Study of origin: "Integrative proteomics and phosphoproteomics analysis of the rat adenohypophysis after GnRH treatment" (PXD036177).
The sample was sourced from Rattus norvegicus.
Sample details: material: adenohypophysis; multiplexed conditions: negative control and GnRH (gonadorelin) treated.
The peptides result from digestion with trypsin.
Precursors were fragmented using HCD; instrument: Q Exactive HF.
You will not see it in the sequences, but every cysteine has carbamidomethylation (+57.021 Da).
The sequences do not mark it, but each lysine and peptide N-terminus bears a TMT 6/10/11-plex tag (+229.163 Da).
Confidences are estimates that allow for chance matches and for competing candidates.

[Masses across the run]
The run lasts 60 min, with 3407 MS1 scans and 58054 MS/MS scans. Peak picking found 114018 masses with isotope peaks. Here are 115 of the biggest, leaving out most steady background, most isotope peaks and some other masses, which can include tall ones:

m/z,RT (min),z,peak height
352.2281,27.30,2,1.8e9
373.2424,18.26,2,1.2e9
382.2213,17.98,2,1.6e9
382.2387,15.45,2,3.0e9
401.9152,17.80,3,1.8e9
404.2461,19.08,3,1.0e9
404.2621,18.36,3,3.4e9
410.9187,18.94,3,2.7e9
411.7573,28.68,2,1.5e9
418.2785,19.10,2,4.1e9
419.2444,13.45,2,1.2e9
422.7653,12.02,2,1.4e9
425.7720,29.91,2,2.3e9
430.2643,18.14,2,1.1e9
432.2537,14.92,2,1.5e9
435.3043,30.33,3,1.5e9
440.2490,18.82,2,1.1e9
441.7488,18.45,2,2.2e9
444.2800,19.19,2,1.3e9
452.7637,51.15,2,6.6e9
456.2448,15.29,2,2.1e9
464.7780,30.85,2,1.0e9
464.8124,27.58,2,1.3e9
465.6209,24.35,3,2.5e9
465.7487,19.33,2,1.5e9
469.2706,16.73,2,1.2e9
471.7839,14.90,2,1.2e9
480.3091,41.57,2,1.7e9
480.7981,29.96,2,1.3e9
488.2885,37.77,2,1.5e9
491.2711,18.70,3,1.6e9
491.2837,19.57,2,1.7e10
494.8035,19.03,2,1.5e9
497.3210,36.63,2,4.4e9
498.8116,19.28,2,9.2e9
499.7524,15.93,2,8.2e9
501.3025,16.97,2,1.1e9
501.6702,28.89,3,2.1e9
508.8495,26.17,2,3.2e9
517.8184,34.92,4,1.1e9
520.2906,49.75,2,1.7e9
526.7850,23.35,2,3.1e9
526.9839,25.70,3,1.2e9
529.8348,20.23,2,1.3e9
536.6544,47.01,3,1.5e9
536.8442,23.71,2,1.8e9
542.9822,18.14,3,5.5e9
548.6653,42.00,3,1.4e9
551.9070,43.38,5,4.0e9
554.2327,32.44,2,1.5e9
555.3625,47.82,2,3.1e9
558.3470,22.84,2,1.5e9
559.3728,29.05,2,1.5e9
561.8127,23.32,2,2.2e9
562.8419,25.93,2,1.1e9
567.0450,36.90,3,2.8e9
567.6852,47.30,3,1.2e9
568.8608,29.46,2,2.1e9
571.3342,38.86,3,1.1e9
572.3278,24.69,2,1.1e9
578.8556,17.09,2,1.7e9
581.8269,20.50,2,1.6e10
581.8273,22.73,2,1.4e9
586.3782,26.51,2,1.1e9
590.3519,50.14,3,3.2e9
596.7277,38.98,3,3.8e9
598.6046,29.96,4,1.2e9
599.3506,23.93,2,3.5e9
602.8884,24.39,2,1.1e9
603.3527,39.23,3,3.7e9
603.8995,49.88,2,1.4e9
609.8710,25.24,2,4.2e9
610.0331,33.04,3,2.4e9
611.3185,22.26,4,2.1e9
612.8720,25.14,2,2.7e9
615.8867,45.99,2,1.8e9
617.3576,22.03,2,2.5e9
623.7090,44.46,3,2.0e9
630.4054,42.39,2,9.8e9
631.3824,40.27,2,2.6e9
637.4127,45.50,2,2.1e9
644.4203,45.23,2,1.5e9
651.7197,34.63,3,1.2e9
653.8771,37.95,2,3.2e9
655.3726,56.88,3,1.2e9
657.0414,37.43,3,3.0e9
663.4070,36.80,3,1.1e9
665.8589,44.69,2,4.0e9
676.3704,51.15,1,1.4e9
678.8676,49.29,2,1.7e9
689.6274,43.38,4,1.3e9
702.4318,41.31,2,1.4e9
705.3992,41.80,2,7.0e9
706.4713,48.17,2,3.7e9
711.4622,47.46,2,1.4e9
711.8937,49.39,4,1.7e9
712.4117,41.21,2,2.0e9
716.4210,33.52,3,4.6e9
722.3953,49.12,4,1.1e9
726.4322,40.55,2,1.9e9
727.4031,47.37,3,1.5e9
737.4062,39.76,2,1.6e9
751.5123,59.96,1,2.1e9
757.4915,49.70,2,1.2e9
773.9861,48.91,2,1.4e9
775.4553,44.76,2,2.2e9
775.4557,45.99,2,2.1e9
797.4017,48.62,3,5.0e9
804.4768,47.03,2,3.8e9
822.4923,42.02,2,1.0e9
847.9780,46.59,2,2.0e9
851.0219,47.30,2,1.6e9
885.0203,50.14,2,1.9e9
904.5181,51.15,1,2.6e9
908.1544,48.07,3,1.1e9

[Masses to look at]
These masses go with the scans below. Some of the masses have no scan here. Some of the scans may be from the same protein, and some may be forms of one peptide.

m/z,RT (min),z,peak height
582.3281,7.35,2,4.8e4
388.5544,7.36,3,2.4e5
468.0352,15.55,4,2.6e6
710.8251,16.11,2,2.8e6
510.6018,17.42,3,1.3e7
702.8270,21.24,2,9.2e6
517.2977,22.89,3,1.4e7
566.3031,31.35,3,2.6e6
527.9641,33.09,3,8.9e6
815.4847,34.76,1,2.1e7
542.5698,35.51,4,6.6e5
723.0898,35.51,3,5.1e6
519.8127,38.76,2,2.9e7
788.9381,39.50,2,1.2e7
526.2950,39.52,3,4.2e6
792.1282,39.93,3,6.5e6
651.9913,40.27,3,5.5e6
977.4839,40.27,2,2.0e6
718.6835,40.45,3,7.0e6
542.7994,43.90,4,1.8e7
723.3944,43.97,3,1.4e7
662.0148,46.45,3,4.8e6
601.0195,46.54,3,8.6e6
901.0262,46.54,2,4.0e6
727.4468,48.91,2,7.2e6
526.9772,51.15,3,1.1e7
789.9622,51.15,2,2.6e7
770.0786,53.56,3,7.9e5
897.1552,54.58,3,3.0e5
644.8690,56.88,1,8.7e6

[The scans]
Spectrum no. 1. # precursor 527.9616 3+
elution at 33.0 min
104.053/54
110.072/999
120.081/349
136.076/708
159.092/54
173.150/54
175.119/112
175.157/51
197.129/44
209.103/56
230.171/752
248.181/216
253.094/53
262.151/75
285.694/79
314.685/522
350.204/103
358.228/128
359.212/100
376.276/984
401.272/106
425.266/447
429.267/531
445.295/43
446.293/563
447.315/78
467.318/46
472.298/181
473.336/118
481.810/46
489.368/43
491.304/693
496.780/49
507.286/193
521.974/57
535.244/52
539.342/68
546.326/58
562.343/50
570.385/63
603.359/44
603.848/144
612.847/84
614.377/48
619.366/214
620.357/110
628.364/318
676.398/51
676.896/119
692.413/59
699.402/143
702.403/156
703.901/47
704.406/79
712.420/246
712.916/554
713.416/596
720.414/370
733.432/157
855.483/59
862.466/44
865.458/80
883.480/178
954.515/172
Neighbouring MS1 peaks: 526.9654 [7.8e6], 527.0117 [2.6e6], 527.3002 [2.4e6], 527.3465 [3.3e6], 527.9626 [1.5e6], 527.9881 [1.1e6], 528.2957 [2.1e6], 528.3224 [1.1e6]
Interpretation: EIFTYAHDK
Assignment confidence: confident, 99%
Lower-ranked matches: none
Source protein: Nuclear receptor subfamily 1 group D member 1 (Nr1d1, Q63503)
Fragment annotation: 376.276 y1 +K, 491.304 y2 +D, 628.364 y3 +H, 314.685 y3²⁺, 699.402 y4 +A, 350.204 y4²⁺, 862.466 y5 +Y, 359.212 b1 +E, 472.298 b2 +I, 619.366 b3 +F, 720.414 b4 +T, 883.480 b5 +Y, 954.515 b6 +A, 702.403 b4-H2O, 855.483 a5, 209.103 int AH, 253.094 int HD, 110.072 immonium H, 120.081 immonium F, 136.076 immonium Y, 230.171 whole tag

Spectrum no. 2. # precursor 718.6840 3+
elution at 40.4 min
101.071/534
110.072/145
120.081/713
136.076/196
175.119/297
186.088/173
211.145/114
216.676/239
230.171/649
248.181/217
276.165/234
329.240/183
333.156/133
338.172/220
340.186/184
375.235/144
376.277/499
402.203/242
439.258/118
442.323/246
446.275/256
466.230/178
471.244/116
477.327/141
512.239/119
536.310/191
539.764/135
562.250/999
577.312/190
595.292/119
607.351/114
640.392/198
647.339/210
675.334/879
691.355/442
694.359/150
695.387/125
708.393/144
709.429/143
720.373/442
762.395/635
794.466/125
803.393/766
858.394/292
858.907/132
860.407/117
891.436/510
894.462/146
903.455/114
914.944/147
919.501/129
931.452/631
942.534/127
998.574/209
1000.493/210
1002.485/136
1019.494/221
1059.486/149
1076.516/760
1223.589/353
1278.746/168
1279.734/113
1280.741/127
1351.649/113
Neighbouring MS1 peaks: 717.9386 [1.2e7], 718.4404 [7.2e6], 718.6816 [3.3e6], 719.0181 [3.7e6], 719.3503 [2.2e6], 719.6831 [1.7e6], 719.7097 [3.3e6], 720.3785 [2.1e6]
Interpretation: GDCLQQFGQEANMAVTR
Assignment confidence: confident, 99%
Lower-ranked matches: none
Source protein: Laminin subunit alpha 3 (Lama3, A0A1B0GWM3)
Fragment annotation: 175.119 y1 +R, 276.165 y2 +T, 375.235 y3 +V, 446.275 y4 +A, 577.312 y5 +M, 691.355 y6 +N, 762.395 y7 +A, 891.436 y8 +E, 1019.494 y9 +Q, 1076.516 y10 +G, 1223.589 y11 +F, 1351.649 y12 +Q, 562.250 b3 +GDC, 675.334 b4 +L, 803.393 b5 +Q, 931.452 b6 +Q, 1059.486 y10-NH3, 647.339 a4, 903.455 a6, 186.088 int GQ, 333.156 int QFG, 101.071 immonium Q, 120.081 immonium F, 230.171 whole tag

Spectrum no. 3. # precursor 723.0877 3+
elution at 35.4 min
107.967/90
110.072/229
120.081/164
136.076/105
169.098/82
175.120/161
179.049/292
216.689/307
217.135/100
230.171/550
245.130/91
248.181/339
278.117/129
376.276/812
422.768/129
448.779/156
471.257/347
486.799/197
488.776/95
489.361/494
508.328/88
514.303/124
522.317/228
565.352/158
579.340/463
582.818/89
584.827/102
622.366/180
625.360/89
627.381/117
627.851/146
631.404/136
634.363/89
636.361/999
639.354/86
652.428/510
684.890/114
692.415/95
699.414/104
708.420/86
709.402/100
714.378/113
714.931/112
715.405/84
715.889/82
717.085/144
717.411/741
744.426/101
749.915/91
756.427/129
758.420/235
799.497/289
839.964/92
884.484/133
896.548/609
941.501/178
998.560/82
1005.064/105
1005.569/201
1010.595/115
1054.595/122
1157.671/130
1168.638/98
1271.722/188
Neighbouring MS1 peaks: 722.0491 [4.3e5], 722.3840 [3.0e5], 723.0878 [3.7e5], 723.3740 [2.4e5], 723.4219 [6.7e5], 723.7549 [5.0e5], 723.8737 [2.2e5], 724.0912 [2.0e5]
Interpretation: KQEQANNPFYIK
Assignment confidence: confident, 99%
Lower-ranked matches: none
Source protein: AP-3 complex subunit delta-1 (Ap3d1, F7F0K5)
Fragment annotation: 376.276 y1 +K, 489.361 y2 +I, 652.428 y3 +Y, 799.497 y4 +F, 896.548 y5 +P, 448.779 y5²⁺, 1010.595 y6 +N, 422.768 b3²⁺ +KQE, 486.799 b4²⁺ +Q, 522.317 b5²⁺ +A, 1157.671 b6 +N, 579.340 b6²⁺, 1271.722 b7 +N, 636.361 b7²⁺, 684.890 b8²⁺ +P, 758.420 b9²⁺ +F, 839.964 b10²⁺ +Y, 627.851 b7-NH3²⁺, 749.915 b9-NH3²⁺, 717.085 p-H2O³⁺, 717.411 p-NH3³⁺, 217.135 int PF-CO, 245.130 int PF, 120.081 immonium F, 136.076 immonium Y, 230.171 whole tag

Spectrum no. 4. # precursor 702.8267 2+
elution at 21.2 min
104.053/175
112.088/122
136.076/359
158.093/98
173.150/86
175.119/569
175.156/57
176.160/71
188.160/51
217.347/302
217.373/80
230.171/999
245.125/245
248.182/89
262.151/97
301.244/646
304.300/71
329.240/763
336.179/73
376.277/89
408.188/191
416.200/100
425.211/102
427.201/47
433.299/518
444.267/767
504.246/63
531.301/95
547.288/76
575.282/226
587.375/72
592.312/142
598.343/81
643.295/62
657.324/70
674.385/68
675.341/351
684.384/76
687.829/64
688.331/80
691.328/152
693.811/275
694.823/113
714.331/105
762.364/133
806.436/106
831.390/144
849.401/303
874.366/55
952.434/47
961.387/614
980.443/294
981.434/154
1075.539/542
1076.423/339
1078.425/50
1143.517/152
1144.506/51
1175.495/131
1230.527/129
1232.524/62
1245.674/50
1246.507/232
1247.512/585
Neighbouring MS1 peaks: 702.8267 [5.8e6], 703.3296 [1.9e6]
Interpretation: VDSCASMYSR
Assignment confidence: confident, 99%
Lower-ranked matches: none
Source protein: AP-3 complex subunit delta-1 (Ap3d1, F7F0K5)
Fragment annotation: 175.119 y1 +R, 262.151 y2 +S, 425.211 y3 +Y, 643.295 y5 +SM, 714.331 y6 +A, 874.366 y7 +C, 961.387 y8 +S, 1076.423 y9 +D, 329.240 b1 +V, 444.267 b2 +D, 531.301 b3 +S, 691.328 b4 +C, 762.364 b5 +A, 849.401 b6 +S, 980.443 b7 +M, 1143.517 b8 +Y, 1230.527 b9 +S, 158.093 y1-NH3, 245.125 y2-NH3, 408.188 y3-NH3, 831.390 b6-H2O, 301.244 a1, 693.811 p-H2O²⁺, 104.053 immonium M, 112.088 immonium R-NH3, 136.076 immonium Y, 230.171 whole tag

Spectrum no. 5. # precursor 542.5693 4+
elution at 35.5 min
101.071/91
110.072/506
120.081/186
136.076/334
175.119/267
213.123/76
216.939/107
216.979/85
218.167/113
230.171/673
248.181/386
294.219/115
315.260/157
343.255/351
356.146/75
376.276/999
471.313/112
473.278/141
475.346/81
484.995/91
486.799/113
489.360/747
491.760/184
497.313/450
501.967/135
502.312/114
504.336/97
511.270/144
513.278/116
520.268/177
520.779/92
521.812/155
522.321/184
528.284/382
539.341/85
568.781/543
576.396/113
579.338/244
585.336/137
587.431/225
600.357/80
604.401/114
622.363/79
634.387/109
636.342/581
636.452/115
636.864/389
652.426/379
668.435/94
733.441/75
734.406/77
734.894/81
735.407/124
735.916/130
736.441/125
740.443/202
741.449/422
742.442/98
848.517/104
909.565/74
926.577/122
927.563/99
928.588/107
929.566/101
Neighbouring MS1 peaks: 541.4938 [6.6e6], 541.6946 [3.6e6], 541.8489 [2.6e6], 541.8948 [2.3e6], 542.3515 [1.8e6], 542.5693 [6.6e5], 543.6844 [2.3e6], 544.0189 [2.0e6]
Same neutral mass as scan 3, in a different charge state and at about the same time. Shared peaks include that scan's b4²⁺, b5²⁺, b6²⁺, y1, y2 and y3.
Interpretation: KQEQANNPFYIK
Assignment confidence: confident, 99%
Lower-ranked matches: none
Source protein: AP-3 complex subunit delta-1 (Ap3d1, F7F0K5)
Fragment annotation: 376.276 y1 +K, 489.360 y2 +I, 652.426 y3 +Y, 587.431 b1 +K, 294.219 b1²⁺, 486.799 b4²⁺ +QEQ, 522.321 b5²⁺ +A, 579.338 b6²⁺ +N, 101.071 immonium Q, 120.081 immonium F, 136.076 immonium Y, 230.171 whole tag

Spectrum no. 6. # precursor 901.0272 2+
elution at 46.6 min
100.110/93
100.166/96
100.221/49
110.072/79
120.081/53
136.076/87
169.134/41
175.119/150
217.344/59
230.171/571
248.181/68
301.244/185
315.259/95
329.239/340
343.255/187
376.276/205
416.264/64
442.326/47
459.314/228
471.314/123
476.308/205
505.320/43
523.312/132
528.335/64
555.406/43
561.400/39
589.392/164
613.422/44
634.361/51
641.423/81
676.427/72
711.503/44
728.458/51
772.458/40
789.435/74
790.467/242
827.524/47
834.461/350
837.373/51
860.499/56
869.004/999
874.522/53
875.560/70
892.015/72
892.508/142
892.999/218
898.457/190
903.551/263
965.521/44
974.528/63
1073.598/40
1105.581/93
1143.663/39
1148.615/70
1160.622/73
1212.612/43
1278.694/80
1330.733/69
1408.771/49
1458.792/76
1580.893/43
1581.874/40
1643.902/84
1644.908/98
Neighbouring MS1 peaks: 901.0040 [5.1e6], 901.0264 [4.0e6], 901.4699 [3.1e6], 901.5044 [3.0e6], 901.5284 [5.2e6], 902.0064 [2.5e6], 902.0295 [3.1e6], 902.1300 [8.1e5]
Interpretation: LQGLSVSTGALEQIR
Assignment confidence: confident, 99%
Lower-ranked matches: none
Source protein: Laminin subunit alpha 3 (Lama3, A0A1B0GWM3)
Fragment annotation: 175.119 y1 +R, 416.264 y3 +QI, 974.528 y9, 1073.598 y10 +V, 1160.622 y11 +S, 1330.733 y13 +GL, 1458.792 y14 +Q, 343.255 b1 +L, 471.314 b2 +Q, 528.335 b3 +G, 641.423 b4 +L, 728.458 b5 +S, 827.524 b6 +V, 1143.663 b10, 315.259 a1, 613.422 a4, 892.015 p-H2O²⁺, 892.508 p-NH3²⁺, 230.171 whole tag

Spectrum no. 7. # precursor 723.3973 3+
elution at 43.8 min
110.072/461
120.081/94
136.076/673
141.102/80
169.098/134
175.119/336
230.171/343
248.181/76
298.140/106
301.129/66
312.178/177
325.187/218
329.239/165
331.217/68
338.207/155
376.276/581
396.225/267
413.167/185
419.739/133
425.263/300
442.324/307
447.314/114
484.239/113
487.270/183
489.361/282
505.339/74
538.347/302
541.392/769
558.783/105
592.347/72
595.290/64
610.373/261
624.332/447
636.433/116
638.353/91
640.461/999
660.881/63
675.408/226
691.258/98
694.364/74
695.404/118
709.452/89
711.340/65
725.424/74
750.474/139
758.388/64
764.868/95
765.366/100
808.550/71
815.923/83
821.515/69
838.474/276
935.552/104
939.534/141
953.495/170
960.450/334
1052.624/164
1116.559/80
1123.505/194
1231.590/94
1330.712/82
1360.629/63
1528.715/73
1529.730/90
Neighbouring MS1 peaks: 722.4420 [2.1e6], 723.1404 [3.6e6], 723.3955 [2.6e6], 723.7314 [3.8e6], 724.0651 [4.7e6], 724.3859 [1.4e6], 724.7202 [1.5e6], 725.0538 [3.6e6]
Interpretation: VLVVPAEDYDYHILHR
Assignment confidence: confident, 99%
Lower-ranked matches: none
Source protein: Laminin subunit alpha 3 (Lama3, A0A1B0GWM3)
Fragment annotation: 175.119 y1 +R, 312.178 y2 +H, 425.263 y3 +L, 538.347 y4 +I, 675.408 y5 +H, 338.207 y5²⁺, 838.474 y6 +Y, 419.739 y6²⁺, 953.495 y7 +D, 1116.559 y8 +Y, 558.783 y8²⁺, 1231.590 y9 +D, 1360.629 y10 +E, 1528.715 y12 +PA, 764.868 y12²⁺, 329.239 b1 +V, 442.324 b2 +L, 541.392 b3 +V, 640.461 b4 +V, 808.550 b6 +PA, 1052.624 b8 +ED, 1330.712 b10 +YD, 815.923 b12²⁺ +YH, 141.102 int PA-CO, 169.098 int PA, 298.140 int PAE, 301.129 int YH, 413.167 int PAED, 691.258 int PAEDYD, 110.072 immonium H, 136.076 immonium Y, 230.171 whole tag, 765.366 y12²⁺ iso1, 1529.730 y12 iso1

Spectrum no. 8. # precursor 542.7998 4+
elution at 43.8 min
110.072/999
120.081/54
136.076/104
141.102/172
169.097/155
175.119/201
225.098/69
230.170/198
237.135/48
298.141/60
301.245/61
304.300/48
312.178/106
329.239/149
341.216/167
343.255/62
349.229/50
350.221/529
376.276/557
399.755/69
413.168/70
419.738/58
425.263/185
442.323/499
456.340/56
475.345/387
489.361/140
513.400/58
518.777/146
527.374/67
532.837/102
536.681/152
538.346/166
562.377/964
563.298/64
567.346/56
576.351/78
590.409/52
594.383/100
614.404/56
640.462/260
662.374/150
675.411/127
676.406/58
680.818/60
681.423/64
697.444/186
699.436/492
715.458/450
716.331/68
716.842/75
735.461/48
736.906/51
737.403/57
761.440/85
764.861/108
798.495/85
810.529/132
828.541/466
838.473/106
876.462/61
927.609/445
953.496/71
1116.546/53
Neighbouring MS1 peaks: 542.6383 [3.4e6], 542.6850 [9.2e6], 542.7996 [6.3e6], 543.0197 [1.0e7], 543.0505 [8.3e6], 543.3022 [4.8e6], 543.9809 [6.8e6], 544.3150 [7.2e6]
Same neutral mass as scan 7, in a different charge state and at about the same time. The peaks in common include scan 7's y3, y4, y5, y6, y6²⁺, y7, y8 and y12²⁺.
Interpretation: VLVVPAEDYDYHILHR
Assignment confidence: confident, 99%
Lower-ranked matches: none
Source protein: Laminin subunit alpha 3 (Lama3, A0A1B0GWM3)
Fragment annotation: 175.119 y1 +R, 312.178 y2 +H, 425.263 y3 +L, 538.346 y4 +I, 675.411 y5 +H, 838.473 y6 +Y, 419.738 y6²⁺, 953.496 y7 +D, 1116.546 y8 +Y, 680.818 y10²⁺ +ED, 716.331 y11²⁺ +A, 764.861 y12²⁺ +P, 329.239 b1 +V, 442.323 b2 +L, 640.462 b4 +VV, 301.245 a1, 513.400 a3, 298.141 int PAE, 413.168 int PAED, 110.072 immonium H, 136.076 immonium Y, 230.170 whole tag
Probable second peptide in the scan: LLASTLVHSVK (3+), giving 376.276 y1, 456.340 b2, 475.345 y2, 527.374 b3, 562.377 y3, 614.404 b4, 699.436 y4, 715.458 b5, 828.541 b6, 927.609 b7

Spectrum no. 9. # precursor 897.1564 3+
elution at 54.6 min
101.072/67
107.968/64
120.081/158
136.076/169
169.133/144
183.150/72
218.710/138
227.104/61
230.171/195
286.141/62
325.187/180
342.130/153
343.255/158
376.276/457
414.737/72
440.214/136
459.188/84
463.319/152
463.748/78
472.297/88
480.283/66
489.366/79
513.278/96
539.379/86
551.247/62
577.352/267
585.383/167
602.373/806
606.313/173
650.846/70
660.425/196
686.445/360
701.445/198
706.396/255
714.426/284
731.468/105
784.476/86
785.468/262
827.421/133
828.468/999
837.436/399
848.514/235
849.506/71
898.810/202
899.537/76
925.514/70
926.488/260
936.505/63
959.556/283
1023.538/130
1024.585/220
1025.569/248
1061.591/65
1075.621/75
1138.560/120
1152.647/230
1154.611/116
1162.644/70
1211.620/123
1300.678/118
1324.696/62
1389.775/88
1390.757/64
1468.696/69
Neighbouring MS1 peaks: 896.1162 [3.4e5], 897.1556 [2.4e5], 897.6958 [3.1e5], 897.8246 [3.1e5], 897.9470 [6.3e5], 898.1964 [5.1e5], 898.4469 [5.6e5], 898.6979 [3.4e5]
Interpretation: IPVFPDYTLNPEDPMAGNIK
Assignment confidence: probable, 90%
Lower-ranked matches: none
Source protein: Laminin subunit alpha 3 (Lama3, A0A1B0GWM3)
Fragment annotation: 376.276 y1 +K, 489.366 y2 +I, 660.425 y4 +GN, 731.468 y5 +A, 959.556 y7 +PM, 480.283 y7²⁺, 1300.678 y10 +PED, 650.846 y10²⁺, 343.255 b1 +I, 539.379 b3 +PV, 686.445 b4 +F, 1061.591 b7 +PDY, 1162.644 b8 +T, 1389.775 b10 +LN, 714.426 y5-NH3, 325.187 int LNP, 342.130 int PED, 120.081 immonium F, 136.076 immonium Y, 230.171 whole tag

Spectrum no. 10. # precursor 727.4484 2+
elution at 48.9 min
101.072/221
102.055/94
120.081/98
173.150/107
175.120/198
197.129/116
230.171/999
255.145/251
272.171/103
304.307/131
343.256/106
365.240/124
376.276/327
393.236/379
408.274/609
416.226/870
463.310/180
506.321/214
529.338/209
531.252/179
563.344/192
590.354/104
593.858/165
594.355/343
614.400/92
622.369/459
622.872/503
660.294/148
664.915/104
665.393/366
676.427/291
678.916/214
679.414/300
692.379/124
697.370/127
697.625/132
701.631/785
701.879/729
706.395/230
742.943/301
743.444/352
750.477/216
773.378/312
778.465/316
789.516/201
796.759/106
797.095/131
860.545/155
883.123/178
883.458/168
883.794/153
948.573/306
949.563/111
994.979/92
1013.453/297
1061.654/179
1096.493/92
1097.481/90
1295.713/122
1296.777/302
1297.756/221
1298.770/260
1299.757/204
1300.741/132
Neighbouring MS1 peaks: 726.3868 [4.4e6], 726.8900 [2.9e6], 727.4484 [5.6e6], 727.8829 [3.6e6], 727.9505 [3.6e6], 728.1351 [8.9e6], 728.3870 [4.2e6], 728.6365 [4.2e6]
Interpretation: YLGLLAMSK
Assignment confidence: confident, 99%
Lower-ranked matches: none
Source protein: AP-3 complex subunit delta-1 (Ap3d1, F7F0K5)
Fragment annotation: 376.276 y1 +K, 463.310 y2 +S, 594.355 y3 +M, 665.393 y4 +A, 778.465 y5 +L, 948.573 y7 +GL, 1061.654 y8 +L, 393.236 b1 +Y, 506.321 b2 +L, 563.344 b3 +G, 676.427 b4 +L, 789.516 b5 +L, 860.545 b6 +A, 365.240 a1, 230.171 whole tag

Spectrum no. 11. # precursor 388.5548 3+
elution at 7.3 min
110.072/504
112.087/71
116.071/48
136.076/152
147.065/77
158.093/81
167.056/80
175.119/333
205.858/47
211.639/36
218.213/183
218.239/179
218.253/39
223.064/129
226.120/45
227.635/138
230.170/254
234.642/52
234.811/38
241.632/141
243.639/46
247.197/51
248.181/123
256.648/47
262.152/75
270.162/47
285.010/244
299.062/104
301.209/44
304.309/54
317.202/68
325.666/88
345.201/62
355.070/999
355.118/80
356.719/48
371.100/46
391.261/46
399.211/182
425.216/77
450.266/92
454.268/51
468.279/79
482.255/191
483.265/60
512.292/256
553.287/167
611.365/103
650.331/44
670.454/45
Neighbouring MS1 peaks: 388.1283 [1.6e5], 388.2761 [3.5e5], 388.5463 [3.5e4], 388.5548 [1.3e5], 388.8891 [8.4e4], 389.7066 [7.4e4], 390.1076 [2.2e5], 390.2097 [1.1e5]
Interpretation: DHAVLHSR
Assignment confidence: confident, 99%
Lower-ranked matches: none
Source protein: ADP-dependent glucokinase (Adpgk, G3V784)
Fragment annotation: 175.119 y1 +R, 262.152 y2 +S, 399.211 y3 +H, 512.292 y4 +L, 256.648 y4²⁺, 611.365 y5 +V, 345.201 b1 +D, 482.255 b2 +H, 241.632 b2²⁺, 553.287 b3 +A, 158.093 y1-NH3, 317.202 a1, 454.268 a2, 110.072 immonium H, 112.087 immonium R-NH3, 230.170 whole tag

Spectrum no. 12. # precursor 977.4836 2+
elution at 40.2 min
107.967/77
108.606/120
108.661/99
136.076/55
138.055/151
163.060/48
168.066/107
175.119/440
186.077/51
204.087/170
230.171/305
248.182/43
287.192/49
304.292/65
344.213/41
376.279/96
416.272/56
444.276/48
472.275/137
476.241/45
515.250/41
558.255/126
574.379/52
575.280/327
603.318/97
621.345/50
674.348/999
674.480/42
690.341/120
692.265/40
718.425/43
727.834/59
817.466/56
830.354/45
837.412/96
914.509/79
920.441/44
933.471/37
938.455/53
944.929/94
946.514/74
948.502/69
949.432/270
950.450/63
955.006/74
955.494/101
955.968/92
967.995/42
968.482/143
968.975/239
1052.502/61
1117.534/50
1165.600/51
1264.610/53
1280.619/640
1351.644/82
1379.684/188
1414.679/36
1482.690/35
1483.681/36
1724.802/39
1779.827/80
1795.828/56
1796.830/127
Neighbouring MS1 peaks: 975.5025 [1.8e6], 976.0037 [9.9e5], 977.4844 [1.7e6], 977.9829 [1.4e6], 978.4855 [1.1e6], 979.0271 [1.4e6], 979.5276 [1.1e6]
Interpretation: GGQMSFTNLDVPSTDR
Assignment confidence: confident, 99%
Lower-ranked matches: none
Source protein: Laminin subunit alpha 3 (Lama3, A0A1B0GWM3)
Fragment annotation: 175.119 y1 +R, 575.280 y5, 674.348 y6 +V, 1117.534 y10, 1264.610 y11 +F, 1351.644 y12 +S, 1482.690 y13 +M, 287.192 b1 +G, 344.213 b2 +G, 472.275 b3 +Q, 603.318 b4 +M, 690.341 b5 +S, 837.412 b6 +F, 938.455 b7 +T, 1052.502 b8 +N, 1165.600 b9 +L, 1280.619 b10 +D, 1379.684 b11 +V, 1779.827 b15, 558.255 y5-NH3, 920.441 b7-H2O, 444.276 a3, 968.482 p-H2O²⁺, 968.975 p-NH3²⁺, 230.171 whole tag, 1483.681 y13 iso1

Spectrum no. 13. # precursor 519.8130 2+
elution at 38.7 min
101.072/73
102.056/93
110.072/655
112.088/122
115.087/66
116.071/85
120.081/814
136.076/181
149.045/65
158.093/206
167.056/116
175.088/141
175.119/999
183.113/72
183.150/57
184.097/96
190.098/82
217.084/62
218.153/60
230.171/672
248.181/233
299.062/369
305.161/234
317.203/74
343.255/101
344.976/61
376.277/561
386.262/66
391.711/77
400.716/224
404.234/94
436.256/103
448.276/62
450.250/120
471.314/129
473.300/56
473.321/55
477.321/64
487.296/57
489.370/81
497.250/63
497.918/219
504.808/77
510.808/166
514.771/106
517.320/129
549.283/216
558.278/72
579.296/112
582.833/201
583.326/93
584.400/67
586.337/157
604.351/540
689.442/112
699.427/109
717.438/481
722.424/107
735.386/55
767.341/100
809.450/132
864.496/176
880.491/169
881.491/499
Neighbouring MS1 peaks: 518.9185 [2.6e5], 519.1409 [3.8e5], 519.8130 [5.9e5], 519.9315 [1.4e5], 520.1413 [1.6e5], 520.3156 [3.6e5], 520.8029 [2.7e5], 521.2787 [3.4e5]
Interpretation: SSLSLFR
Assignment confidence: confident, 99%
Lower-ranked matches: none
Source protein: Laminin subunit alpha 3 (Lama3, A0A1B0GWM3)
Fragment annotation: 175.119 y1 +R, 722.424 y6, 317.203 b1 +S, 404.234 b2 +S, 517.320 b3 +L, 604.351 b4 +S, 717.438 b5 +L, 864.496 b6 +F, 158.093 y1-NH3, 305.161 y2-NH3, 586.337 b4-H2O, 699.427 b5-H2O, 689.442 a5, 510.808 p-H2O²⁺, 112.088 immonium R-NH3, 120.081 immonium F, 230.171 whole tag

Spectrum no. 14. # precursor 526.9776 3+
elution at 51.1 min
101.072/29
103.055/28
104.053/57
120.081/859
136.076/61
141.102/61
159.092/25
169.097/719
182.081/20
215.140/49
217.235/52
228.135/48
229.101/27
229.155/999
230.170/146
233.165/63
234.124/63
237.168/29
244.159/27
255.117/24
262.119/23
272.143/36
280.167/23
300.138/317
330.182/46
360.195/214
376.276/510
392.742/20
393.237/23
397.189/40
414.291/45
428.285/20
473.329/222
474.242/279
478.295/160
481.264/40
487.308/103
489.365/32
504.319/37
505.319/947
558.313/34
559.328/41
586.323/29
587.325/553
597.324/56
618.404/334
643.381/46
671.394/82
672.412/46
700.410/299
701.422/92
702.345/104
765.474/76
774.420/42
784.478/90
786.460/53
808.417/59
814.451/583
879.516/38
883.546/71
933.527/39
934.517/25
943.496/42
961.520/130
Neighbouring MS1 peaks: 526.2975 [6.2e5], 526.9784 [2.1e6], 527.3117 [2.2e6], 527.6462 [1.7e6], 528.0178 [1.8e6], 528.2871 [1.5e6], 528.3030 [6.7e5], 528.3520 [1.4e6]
Interpretation: EDILNFLEK
Assignment confidence: confident, 99%
Lower-ranked matches: none
Source protein: Dihydrolipoamide acetyltransferase component of pyruvate dehydrogenase complex (Dbt, F7EMY8)
Fragment annotation: 376.276 y1 +K, 505.319 y2 +E, 618.404 y3 +L, 765.474 y4 +F, 879.516 y5 +N, 474.242 b2 +ED, 587.325 b3 +I, 700.410 b4 +L, 814.451 b5 +N, 961.520 b6 +F, 487.308 y2-H2O, 244.159 y2-H2O²⁺, 559.328 a3, 672.412 a4, 786.460 a5, 933.527 a6, 228.135 int LN, 234.124 int NF-CO, 262.119 int NF, 120.081 immonium F, 230.170 whole tag

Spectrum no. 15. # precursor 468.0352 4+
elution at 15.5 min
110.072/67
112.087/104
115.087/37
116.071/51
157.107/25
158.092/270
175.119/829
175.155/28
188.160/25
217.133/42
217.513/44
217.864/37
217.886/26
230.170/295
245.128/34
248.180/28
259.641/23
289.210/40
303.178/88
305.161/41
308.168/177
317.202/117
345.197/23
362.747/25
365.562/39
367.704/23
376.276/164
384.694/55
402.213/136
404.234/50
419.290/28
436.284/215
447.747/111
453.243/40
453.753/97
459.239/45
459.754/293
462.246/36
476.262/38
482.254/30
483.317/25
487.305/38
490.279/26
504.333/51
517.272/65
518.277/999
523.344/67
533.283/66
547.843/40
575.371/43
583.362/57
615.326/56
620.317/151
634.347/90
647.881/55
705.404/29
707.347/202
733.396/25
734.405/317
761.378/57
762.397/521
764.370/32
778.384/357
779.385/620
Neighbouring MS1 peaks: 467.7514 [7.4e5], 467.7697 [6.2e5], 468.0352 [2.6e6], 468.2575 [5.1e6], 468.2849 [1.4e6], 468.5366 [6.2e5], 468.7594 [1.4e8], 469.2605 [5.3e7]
Interpretation: KHLQEAEAQK
Assignment confidence: probable, 90%
Lower-ranked matches: none
Source protein: Laminin subunit alpha 3 (Lama3, A0A1B0GWM3)
Fragment annotation: 376.276 y1 +K, 504.333 y2 +Q, 575.371 y3 +A, 362.747 b2²⁺ +KH, 419.290 b3²⁺ +L, 483.317 b4²⁺ +Q, 547.843 b5²⁺ +E, 365.562 b5³⁺, 583.362 b6²⁺ +A, 647.881 b7²⁺ +E, 487.305 y2-NH3, 110.072 immonium H, 230.170 whole tag

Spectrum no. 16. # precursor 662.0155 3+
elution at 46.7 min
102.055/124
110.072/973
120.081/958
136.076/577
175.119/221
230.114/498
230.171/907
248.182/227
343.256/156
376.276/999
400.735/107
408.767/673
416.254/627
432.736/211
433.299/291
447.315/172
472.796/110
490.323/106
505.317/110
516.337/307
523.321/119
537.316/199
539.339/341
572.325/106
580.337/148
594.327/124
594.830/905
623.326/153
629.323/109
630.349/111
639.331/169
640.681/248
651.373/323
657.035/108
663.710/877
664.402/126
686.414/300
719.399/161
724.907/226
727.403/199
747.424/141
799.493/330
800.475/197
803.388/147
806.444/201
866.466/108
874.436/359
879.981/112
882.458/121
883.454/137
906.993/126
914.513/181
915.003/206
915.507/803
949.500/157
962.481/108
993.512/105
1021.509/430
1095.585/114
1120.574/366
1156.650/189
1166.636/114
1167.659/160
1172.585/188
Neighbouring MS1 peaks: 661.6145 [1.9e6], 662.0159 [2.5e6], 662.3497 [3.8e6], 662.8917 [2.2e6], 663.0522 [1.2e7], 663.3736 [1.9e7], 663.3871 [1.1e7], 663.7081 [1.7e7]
Interpretation: SDLEEAFVHFM[+15.9949]GK
Assignment confidence: confident, 99%
Lower-ranked matches: none
Source protein: ADP-dependent glucokinase (Adpgk, G3V784)
Fragment annotation: 376.276 y1 +K, 433.299 y2 +G, 580.337 y3 +M[+15.9949], 727.403 y4 +F, 432.736 y5²⁺ +H, 874.436 b6, 1021.509 b7 +F, 1120.574 b8 +V, 629.323 b9²⁺ +H, 516.337 y3-CH4SO, 400.735 y5-CH4SO²⁺, 993.512 a7, 640.681 p-CH4SO³⁺, 102.055 immonium E, 110.072 immonium H, 120.081 immonium F, 230.171 whole tag

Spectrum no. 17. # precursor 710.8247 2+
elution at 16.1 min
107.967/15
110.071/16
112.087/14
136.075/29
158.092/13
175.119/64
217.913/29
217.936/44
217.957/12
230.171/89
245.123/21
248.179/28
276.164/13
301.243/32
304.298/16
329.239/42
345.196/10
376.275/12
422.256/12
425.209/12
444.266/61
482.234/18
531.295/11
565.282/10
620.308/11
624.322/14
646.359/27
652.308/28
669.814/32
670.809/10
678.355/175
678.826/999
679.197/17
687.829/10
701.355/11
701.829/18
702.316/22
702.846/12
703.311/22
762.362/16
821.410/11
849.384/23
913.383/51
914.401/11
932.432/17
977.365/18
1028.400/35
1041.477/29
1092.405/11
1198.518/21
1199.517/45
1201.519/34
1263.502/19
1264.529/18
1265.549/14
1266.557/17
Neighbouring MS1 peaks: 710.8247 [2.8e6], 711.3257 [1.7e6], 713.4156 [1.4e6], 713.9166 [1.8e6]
Relative to scan 4, this peptide measures about 16.00 Da heavier. The peaks in common include that scan's b1, b2, b3, b5, b6, y1 and y3. Moved by the same mass: scan 4's y8 to 977.365, y9 to 1092.405.
Interpretation: VDSCASM[+15.9949]YSR
Assignment confidence: confident, 99%
Lower-ranked matches: none
Source protein: AP-3 complex subunit delta-1 (Ap3d1, F7F0K5)
Fragment annotation: 175.119 y1 +R, 425.209 y3 +YS, 977.365 y8, 1092.405 y9 +D, 329.239 b1 +V, 444.266 b2 +D, 531.295 b3 +S, 762.362 b5 +CA, 849.384 b6 +S, 158.092 y1-NH3, 245.123 y2-NH3, 913.383 y8-CH4SO, 1028.400 y9-CH4SO, 932.432 b7-CH4SO, 301.243 a1, 678.826 p-CH4SO²⁺, 701.829 p-H2O²⁺, 702.316 p-NH3²⁺, 112.087 immonium R-NH3, 136.075 immonium Y, 230.171 whole tag

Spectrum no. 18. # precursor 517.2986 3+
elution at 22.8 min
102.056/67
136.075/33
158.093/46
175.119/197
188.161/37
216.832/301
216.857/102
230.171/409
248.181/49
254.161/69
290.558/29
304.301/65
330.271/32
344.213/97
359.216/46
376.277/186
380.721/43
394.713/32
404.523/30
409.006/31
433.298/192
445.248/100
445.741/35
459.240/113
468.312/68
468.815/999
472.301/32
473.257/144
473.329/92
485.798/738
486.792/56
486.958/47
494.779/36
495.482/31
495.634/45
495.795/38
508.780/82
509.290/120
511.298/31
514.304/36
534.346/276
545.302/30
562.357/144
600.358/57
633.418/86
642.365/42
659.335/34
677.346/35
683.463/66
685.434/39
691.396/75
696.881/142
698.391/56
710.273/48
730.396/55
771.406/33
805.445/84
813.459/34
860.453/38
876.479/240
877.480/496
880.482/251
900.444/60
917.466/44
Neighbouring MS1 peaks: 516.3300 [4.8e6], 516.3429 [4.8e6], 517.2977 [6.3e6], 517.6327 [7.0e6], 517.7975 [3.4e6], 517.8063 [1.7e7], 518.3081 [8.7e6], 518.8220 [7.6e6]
Interpretation: RLCEEVTGK
Assignment confidence: confident, 99%
Lower-ranked matches: none
Source protein: Laminin subunit alpha 3 (Lama3, A0A1B0GWM3)
Fragment annotation: 376.277 y1 +K, 433.298 y2 +G, 534.346 y3 +T, 633.418 y4 +V, 394.713 b4²⁺, 917.466 b5 +E, 459.240 b5²⁺, 508.780 b6²⁺ +V, 642.365 b3-NH3, 771.406 b4-NH3, 900.444 b5-NH3, 511.298 p-H2O³⁺, 102.056 immonium E, 230.171 whole tag

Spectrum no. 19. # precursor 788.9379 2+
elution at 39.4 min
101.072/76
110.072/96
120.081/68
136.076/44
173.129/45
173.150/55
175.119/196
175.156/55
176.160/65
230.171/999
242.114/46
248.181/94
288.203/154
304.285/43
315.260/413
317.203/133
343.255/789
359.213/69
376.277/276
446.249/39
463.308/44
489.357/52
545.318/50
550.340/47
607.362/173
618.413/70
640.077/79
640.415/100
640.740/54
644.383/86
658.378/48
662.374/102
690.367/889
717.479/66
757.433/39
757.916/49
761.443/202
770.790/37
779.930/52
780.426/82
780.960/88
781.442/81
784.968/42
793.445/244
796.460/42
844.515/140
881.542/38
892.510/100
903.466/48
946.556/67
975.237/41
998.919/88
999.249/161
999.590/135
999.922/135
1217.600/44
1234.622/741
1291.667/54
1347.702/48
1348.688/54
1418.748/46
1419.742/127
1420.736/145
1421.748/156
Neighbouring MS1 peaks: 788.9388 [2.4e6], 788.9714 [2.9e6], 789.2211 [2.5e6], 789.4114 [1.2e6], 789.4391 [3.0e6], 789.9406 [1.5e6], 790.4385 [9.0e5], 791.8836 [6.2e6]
Interpretation: LPSFSNAQQSLR
Assignment confidence: probable, 90%
Lower-ranked matches: none
Source protein: Laminin subunit alpha 3 (Lama3, A0A1B0GWM3)
Fragment annotation: 175.119 y1 +R, 288.203 y2 +L, 903.466 y8, 1234.622 y11 +PSF, 343.255 b1 +L, 761.443 b5, 1217.600 y11-NH3, 315.260 a1, 779.930 p-H2O²⁺, 780.426 p-NH3²⁺, 101.072 immonium Q, 120.081 immonium F, 230.171 whole tag

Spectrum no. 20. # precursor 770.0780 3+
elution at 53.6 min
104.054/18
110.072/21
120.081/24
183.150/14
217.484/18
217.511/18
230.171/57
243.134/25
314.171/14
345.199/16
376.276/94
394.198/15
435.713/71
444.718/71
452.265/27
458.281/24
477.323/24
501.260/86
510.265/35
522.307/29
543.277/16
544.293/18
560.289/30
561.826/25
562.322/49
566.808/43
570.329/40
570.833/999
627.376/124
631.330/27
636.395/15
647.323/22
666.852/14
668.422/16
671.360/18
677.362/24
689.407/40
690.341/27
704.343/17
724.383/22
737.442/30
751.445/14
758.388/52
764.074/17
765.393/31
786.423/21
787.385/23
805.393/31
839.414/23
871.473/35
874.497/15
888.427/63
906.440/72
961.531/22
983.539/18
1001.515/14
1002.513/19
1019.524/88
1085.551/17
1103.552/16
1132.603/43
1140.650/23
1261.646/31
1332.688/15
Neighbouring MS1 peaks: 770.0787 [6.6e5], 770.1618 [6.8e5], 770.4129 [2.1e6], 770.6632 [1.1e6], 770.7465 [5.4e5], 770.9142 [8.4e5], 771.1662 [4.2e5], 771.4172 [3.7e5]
Interpretation: DLANDIMTLMSHTKPY
Assignment confidence: probable, 90%
Lower-ranked matches: none
Source protein: AP-3 complex subunit delta-1 (Ap3d1, F7F0K5)
Fragment annotation: 636.395 y3 +KPY, 737.442 y4 +T, 874.497 y5 +H, 961.531 y6 +S, 345.199 b1 +D, 458.281 b2 +L, 758.388 b5 +AND, 871.473 b6 +I, 1002.513 b7 +M, 1103.552 b8 +T, 1085.551 b8-H2O, 764.074 p-H2O³⁺, 104.054 immonium M, 110.072 immonium H, 230.171 whole tag

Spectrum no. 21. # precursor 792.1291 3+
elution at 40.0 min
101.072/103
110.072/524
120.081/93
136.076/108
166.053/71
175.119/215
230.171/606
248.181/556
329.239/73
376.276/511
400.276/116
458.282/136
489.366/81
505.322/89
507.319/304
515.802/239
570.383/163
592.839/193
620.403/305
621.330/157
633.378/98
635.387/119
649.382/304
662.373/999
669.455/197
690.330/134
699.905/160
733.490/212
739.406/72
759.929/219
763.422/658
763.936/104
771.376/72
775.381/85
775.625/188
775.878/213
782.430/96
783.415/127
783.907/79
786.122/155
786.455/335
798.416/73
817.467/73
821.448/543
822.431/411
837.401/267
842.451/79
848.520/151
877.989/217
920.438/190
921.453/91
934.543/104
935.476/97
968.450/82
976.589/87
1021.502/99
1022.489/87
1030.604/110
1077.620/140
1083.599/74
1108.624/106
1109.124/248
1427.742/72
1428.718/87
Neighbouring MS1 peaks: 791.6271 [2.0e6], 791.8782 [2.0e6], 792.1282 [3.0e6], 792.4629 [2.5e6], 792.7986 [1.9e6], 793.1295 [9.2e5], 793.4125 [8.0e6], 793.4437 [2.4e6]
Interpretation: AEKENPGLTQDIIMK
Assignment confidence: confident, 99%
Lower-ranked matches: none
Source protein: Programmed cell death protein 10 (Pdcd10, Q6NX65)
Fragment annotation: 376.276 y1 +K, 507.319 y2 +M, 620.403 y3 +I, 733.490 y4 +I, 848.520 y5 +D, 1077.620 y7 +TQ, 1030.604 b5, 515.802 b5²⁺, 592.839 b7²⁺ +PG, 649.382 b8²⁺ +L, 699.905 b9²⁺ +T, 763.936 b10²⁺ +Q, 821.448 b11²⁺ +D, 877.989 b12²⁺ +I, 934.543 b13²⁺ +I, 786.122 p-H2O³⁺, 786.455 p-NH3³⁺, 101.072 immonium Q, 230.171 whole tag

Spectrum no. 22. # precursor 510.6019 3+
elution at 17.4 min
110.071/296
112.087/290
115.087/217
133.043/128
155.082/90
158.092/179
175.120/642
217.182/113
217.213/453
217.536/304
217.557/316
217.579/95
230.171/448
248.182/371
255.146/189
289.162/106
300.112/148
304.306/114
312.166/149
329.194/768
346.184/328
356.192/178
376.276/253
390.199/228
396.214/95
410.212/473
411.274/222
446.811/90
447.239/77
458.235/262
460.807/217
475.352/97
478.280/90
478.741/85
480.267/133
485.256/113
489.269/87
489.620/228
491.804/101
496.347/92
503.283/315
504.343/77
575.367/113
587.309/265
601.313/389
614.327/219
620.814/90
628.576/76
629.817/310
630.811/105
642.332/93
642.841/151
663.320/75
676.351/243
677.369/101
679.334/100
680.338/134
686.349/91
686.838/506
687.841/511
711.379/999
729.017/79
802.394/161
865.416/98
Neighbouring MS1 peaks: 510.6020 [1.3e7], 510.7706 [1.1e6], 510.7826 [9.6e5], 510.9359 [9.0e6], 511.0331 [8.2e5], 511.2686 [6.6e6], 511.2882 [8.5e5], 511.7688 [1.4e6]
Interpretation: CLCRPGVEGPR
Assignment confidence: confident, 99%
Lower-ranked matches: none
Source protein: Laminin subunit alpha 3 (Lama3, A0A1B0GWM3)
Fragment annotation: 175.120 y1 +R, 329.194 y3 +GP, 458.235 y4 +E, 614.327 y6 +GV, 711.379 y7 +P, 356.192 y7²⁺, 390.199 b1 +C, 503.283 b2 +L, 663.320 b3 +C, 410.212 b4²⁺ +R, 601.313 b8²⁺, 629.817 b9²⁺ +G, 158.092 y1-NH3, 255.146 y2-NH3, 312.166 y3-NH3, 802.394 b4-NH3, 478.741 b6-NH3²⁺, 620.814 b9-H2O²⁺, 155.082 int PG, 112.087 immonium R-NH3, 133.043 immonium C(cam), 230.171 whole tag

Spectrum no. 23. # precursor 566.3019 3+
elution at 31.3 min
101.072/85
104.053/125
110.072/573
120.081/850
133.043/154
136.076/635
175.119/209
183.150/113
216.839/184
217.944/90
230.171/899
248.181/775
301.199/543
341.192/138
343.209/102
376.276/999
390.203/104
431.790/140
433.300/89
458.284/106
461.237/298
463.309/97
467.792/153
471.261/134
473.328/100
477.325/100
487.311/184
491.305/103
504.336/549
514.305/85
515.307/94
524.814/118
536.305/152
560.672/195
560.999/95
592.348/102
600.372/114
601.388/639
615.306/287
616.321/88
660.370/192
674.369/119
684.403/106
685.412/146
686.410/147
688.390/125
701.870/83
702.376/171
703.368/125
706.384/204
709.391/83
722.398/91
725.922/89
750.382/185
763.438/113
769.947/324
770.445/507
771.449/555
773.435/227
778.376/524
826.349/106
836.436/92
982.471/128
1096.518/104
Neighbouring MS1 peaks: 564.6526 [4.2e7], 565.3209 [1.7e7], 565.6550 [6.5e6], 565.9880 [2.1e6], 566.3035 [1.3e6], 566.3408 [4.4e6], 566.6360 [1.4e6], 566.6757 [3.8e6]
Interpretation: CAPGYFGNPQK
Assignment confidence: confident, 99%
Lower-ranked matches: none
Source protein: Laminin subunit alpha 3 (Lama3, A0A1B0GWM3)
Fragment annotation: 376.276 y1 +K, 504.336 y2 +Q, 601.388 y3 +P, 301.199 y3²⁺, 390.203 b1 +C, 461.237 b2 +A, 615.306 b4 +PG, 778.376 b5 +Y, 982.471 b7 +FG, 1096.518 b8 +N, 487.311 y2-NH3, 750.382 a5, 101.072 immonium Q, 120.081 immonium F, 133.043 immonium C(cam), 136.076 immonium Y, 230.171 whole tag

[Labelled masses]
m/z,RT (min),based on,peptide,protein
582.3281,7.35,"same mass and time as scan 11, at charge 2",DHAVLHSR,Adpgk
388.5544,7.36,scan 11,DHAVLHSR,Adpgk
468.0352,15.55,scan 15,KHLQEAEAQK,Lama3
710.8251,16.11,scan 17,VDSCASM[+15.9949]YSR,Ap3d1
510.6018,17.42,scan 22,CLCRPGVEGPR,Lama3
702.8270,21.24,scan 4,VDSCASMYSR,Ap3d1
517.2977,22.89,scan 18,RLCEEVTGK,Lama3
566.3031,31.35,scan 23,CAPGYFGNPQK,Lama3
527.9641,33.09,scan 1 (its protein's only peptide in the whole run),EIFTYAHDK,Nr1d1 (rests on one peptide)
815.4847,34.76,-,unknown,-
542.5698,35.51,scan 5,KQEQANNPFYIK,Ap3d1
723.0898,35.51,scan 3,KQEQANNPFYIK,Ap3d1
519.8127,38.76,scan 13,SSLSLFR,Lama3
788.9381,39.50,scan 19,LPSFSNAQQSLR,Lama3
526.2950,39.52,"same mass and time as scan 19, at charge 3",LPSFSNAQQSLR,Lama3
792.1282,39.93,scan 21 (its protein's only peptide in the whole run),AEKENPGLTQDIIMK,Pdcd10 (rests on one peptide)
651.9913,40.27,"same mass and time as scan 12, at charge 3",GGQMSFTNLDVPSTDR,Lama3
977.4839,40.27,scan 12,GGQMSFTNLDVPSTDR,Lama3
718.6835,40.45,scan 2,GDCLQQFGQEANMAVTR,Lama3
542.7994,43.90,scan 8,VLVVPAEDYDYHILHR,Lama3
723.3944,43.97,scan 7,VLVVPAEDYDYHILHR,Lama3
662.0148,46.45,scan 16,SDLEEAFVHFM[+15.9949]GK,Adpgk
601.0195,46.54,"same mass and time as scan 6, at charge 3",LQGLSVSTGALEQIR,Lama3
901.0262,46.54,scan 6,LQGLSVSTGALEQIR,Lama3
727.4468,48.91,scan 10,YLGLLAMSK,Ap3d1
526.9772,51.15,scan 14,EDILNFLEK,Dbt
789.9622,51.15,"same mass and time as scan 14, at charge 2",EDILNFLEK,Dbt
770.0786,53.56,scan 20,DLANDIMTLMSHTKPY,Ap3d1
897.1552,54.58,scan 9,IPVFPDYTLNPEDPMAGNIK,Lama3
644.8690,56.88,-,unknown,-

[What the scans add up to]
- Scans 2, 6, 7, 8, 9, 12, 13, 15, 18, 19, 22 and 23: 11 peptides of Laminin subunit alpha 3 (Lama3, A0A1B0GWM3). These scans cover residues 188-204, 466-485, 505-515, 776-782, 1203-1218, 1316-1324, 1768-1778, 1846-1860, 1986-1995, 2774-2789 and 2874-2885 of its 3333 residues.
- Scans 3, 4, 5, 10, 17 and 20: 4 peptides of AP-3 complex subunit delta-1 (Ap3d1, F7F0K5). These scans cover residues 146-161, 321-329, 673-684 and 1151-1160 of its 1204 residues.
- Scans 11 and 16: 2 peptides of ADP-dependent glucokinase (Adpgk, G3V784). These scans cover residues 105-125 of its 496 residues.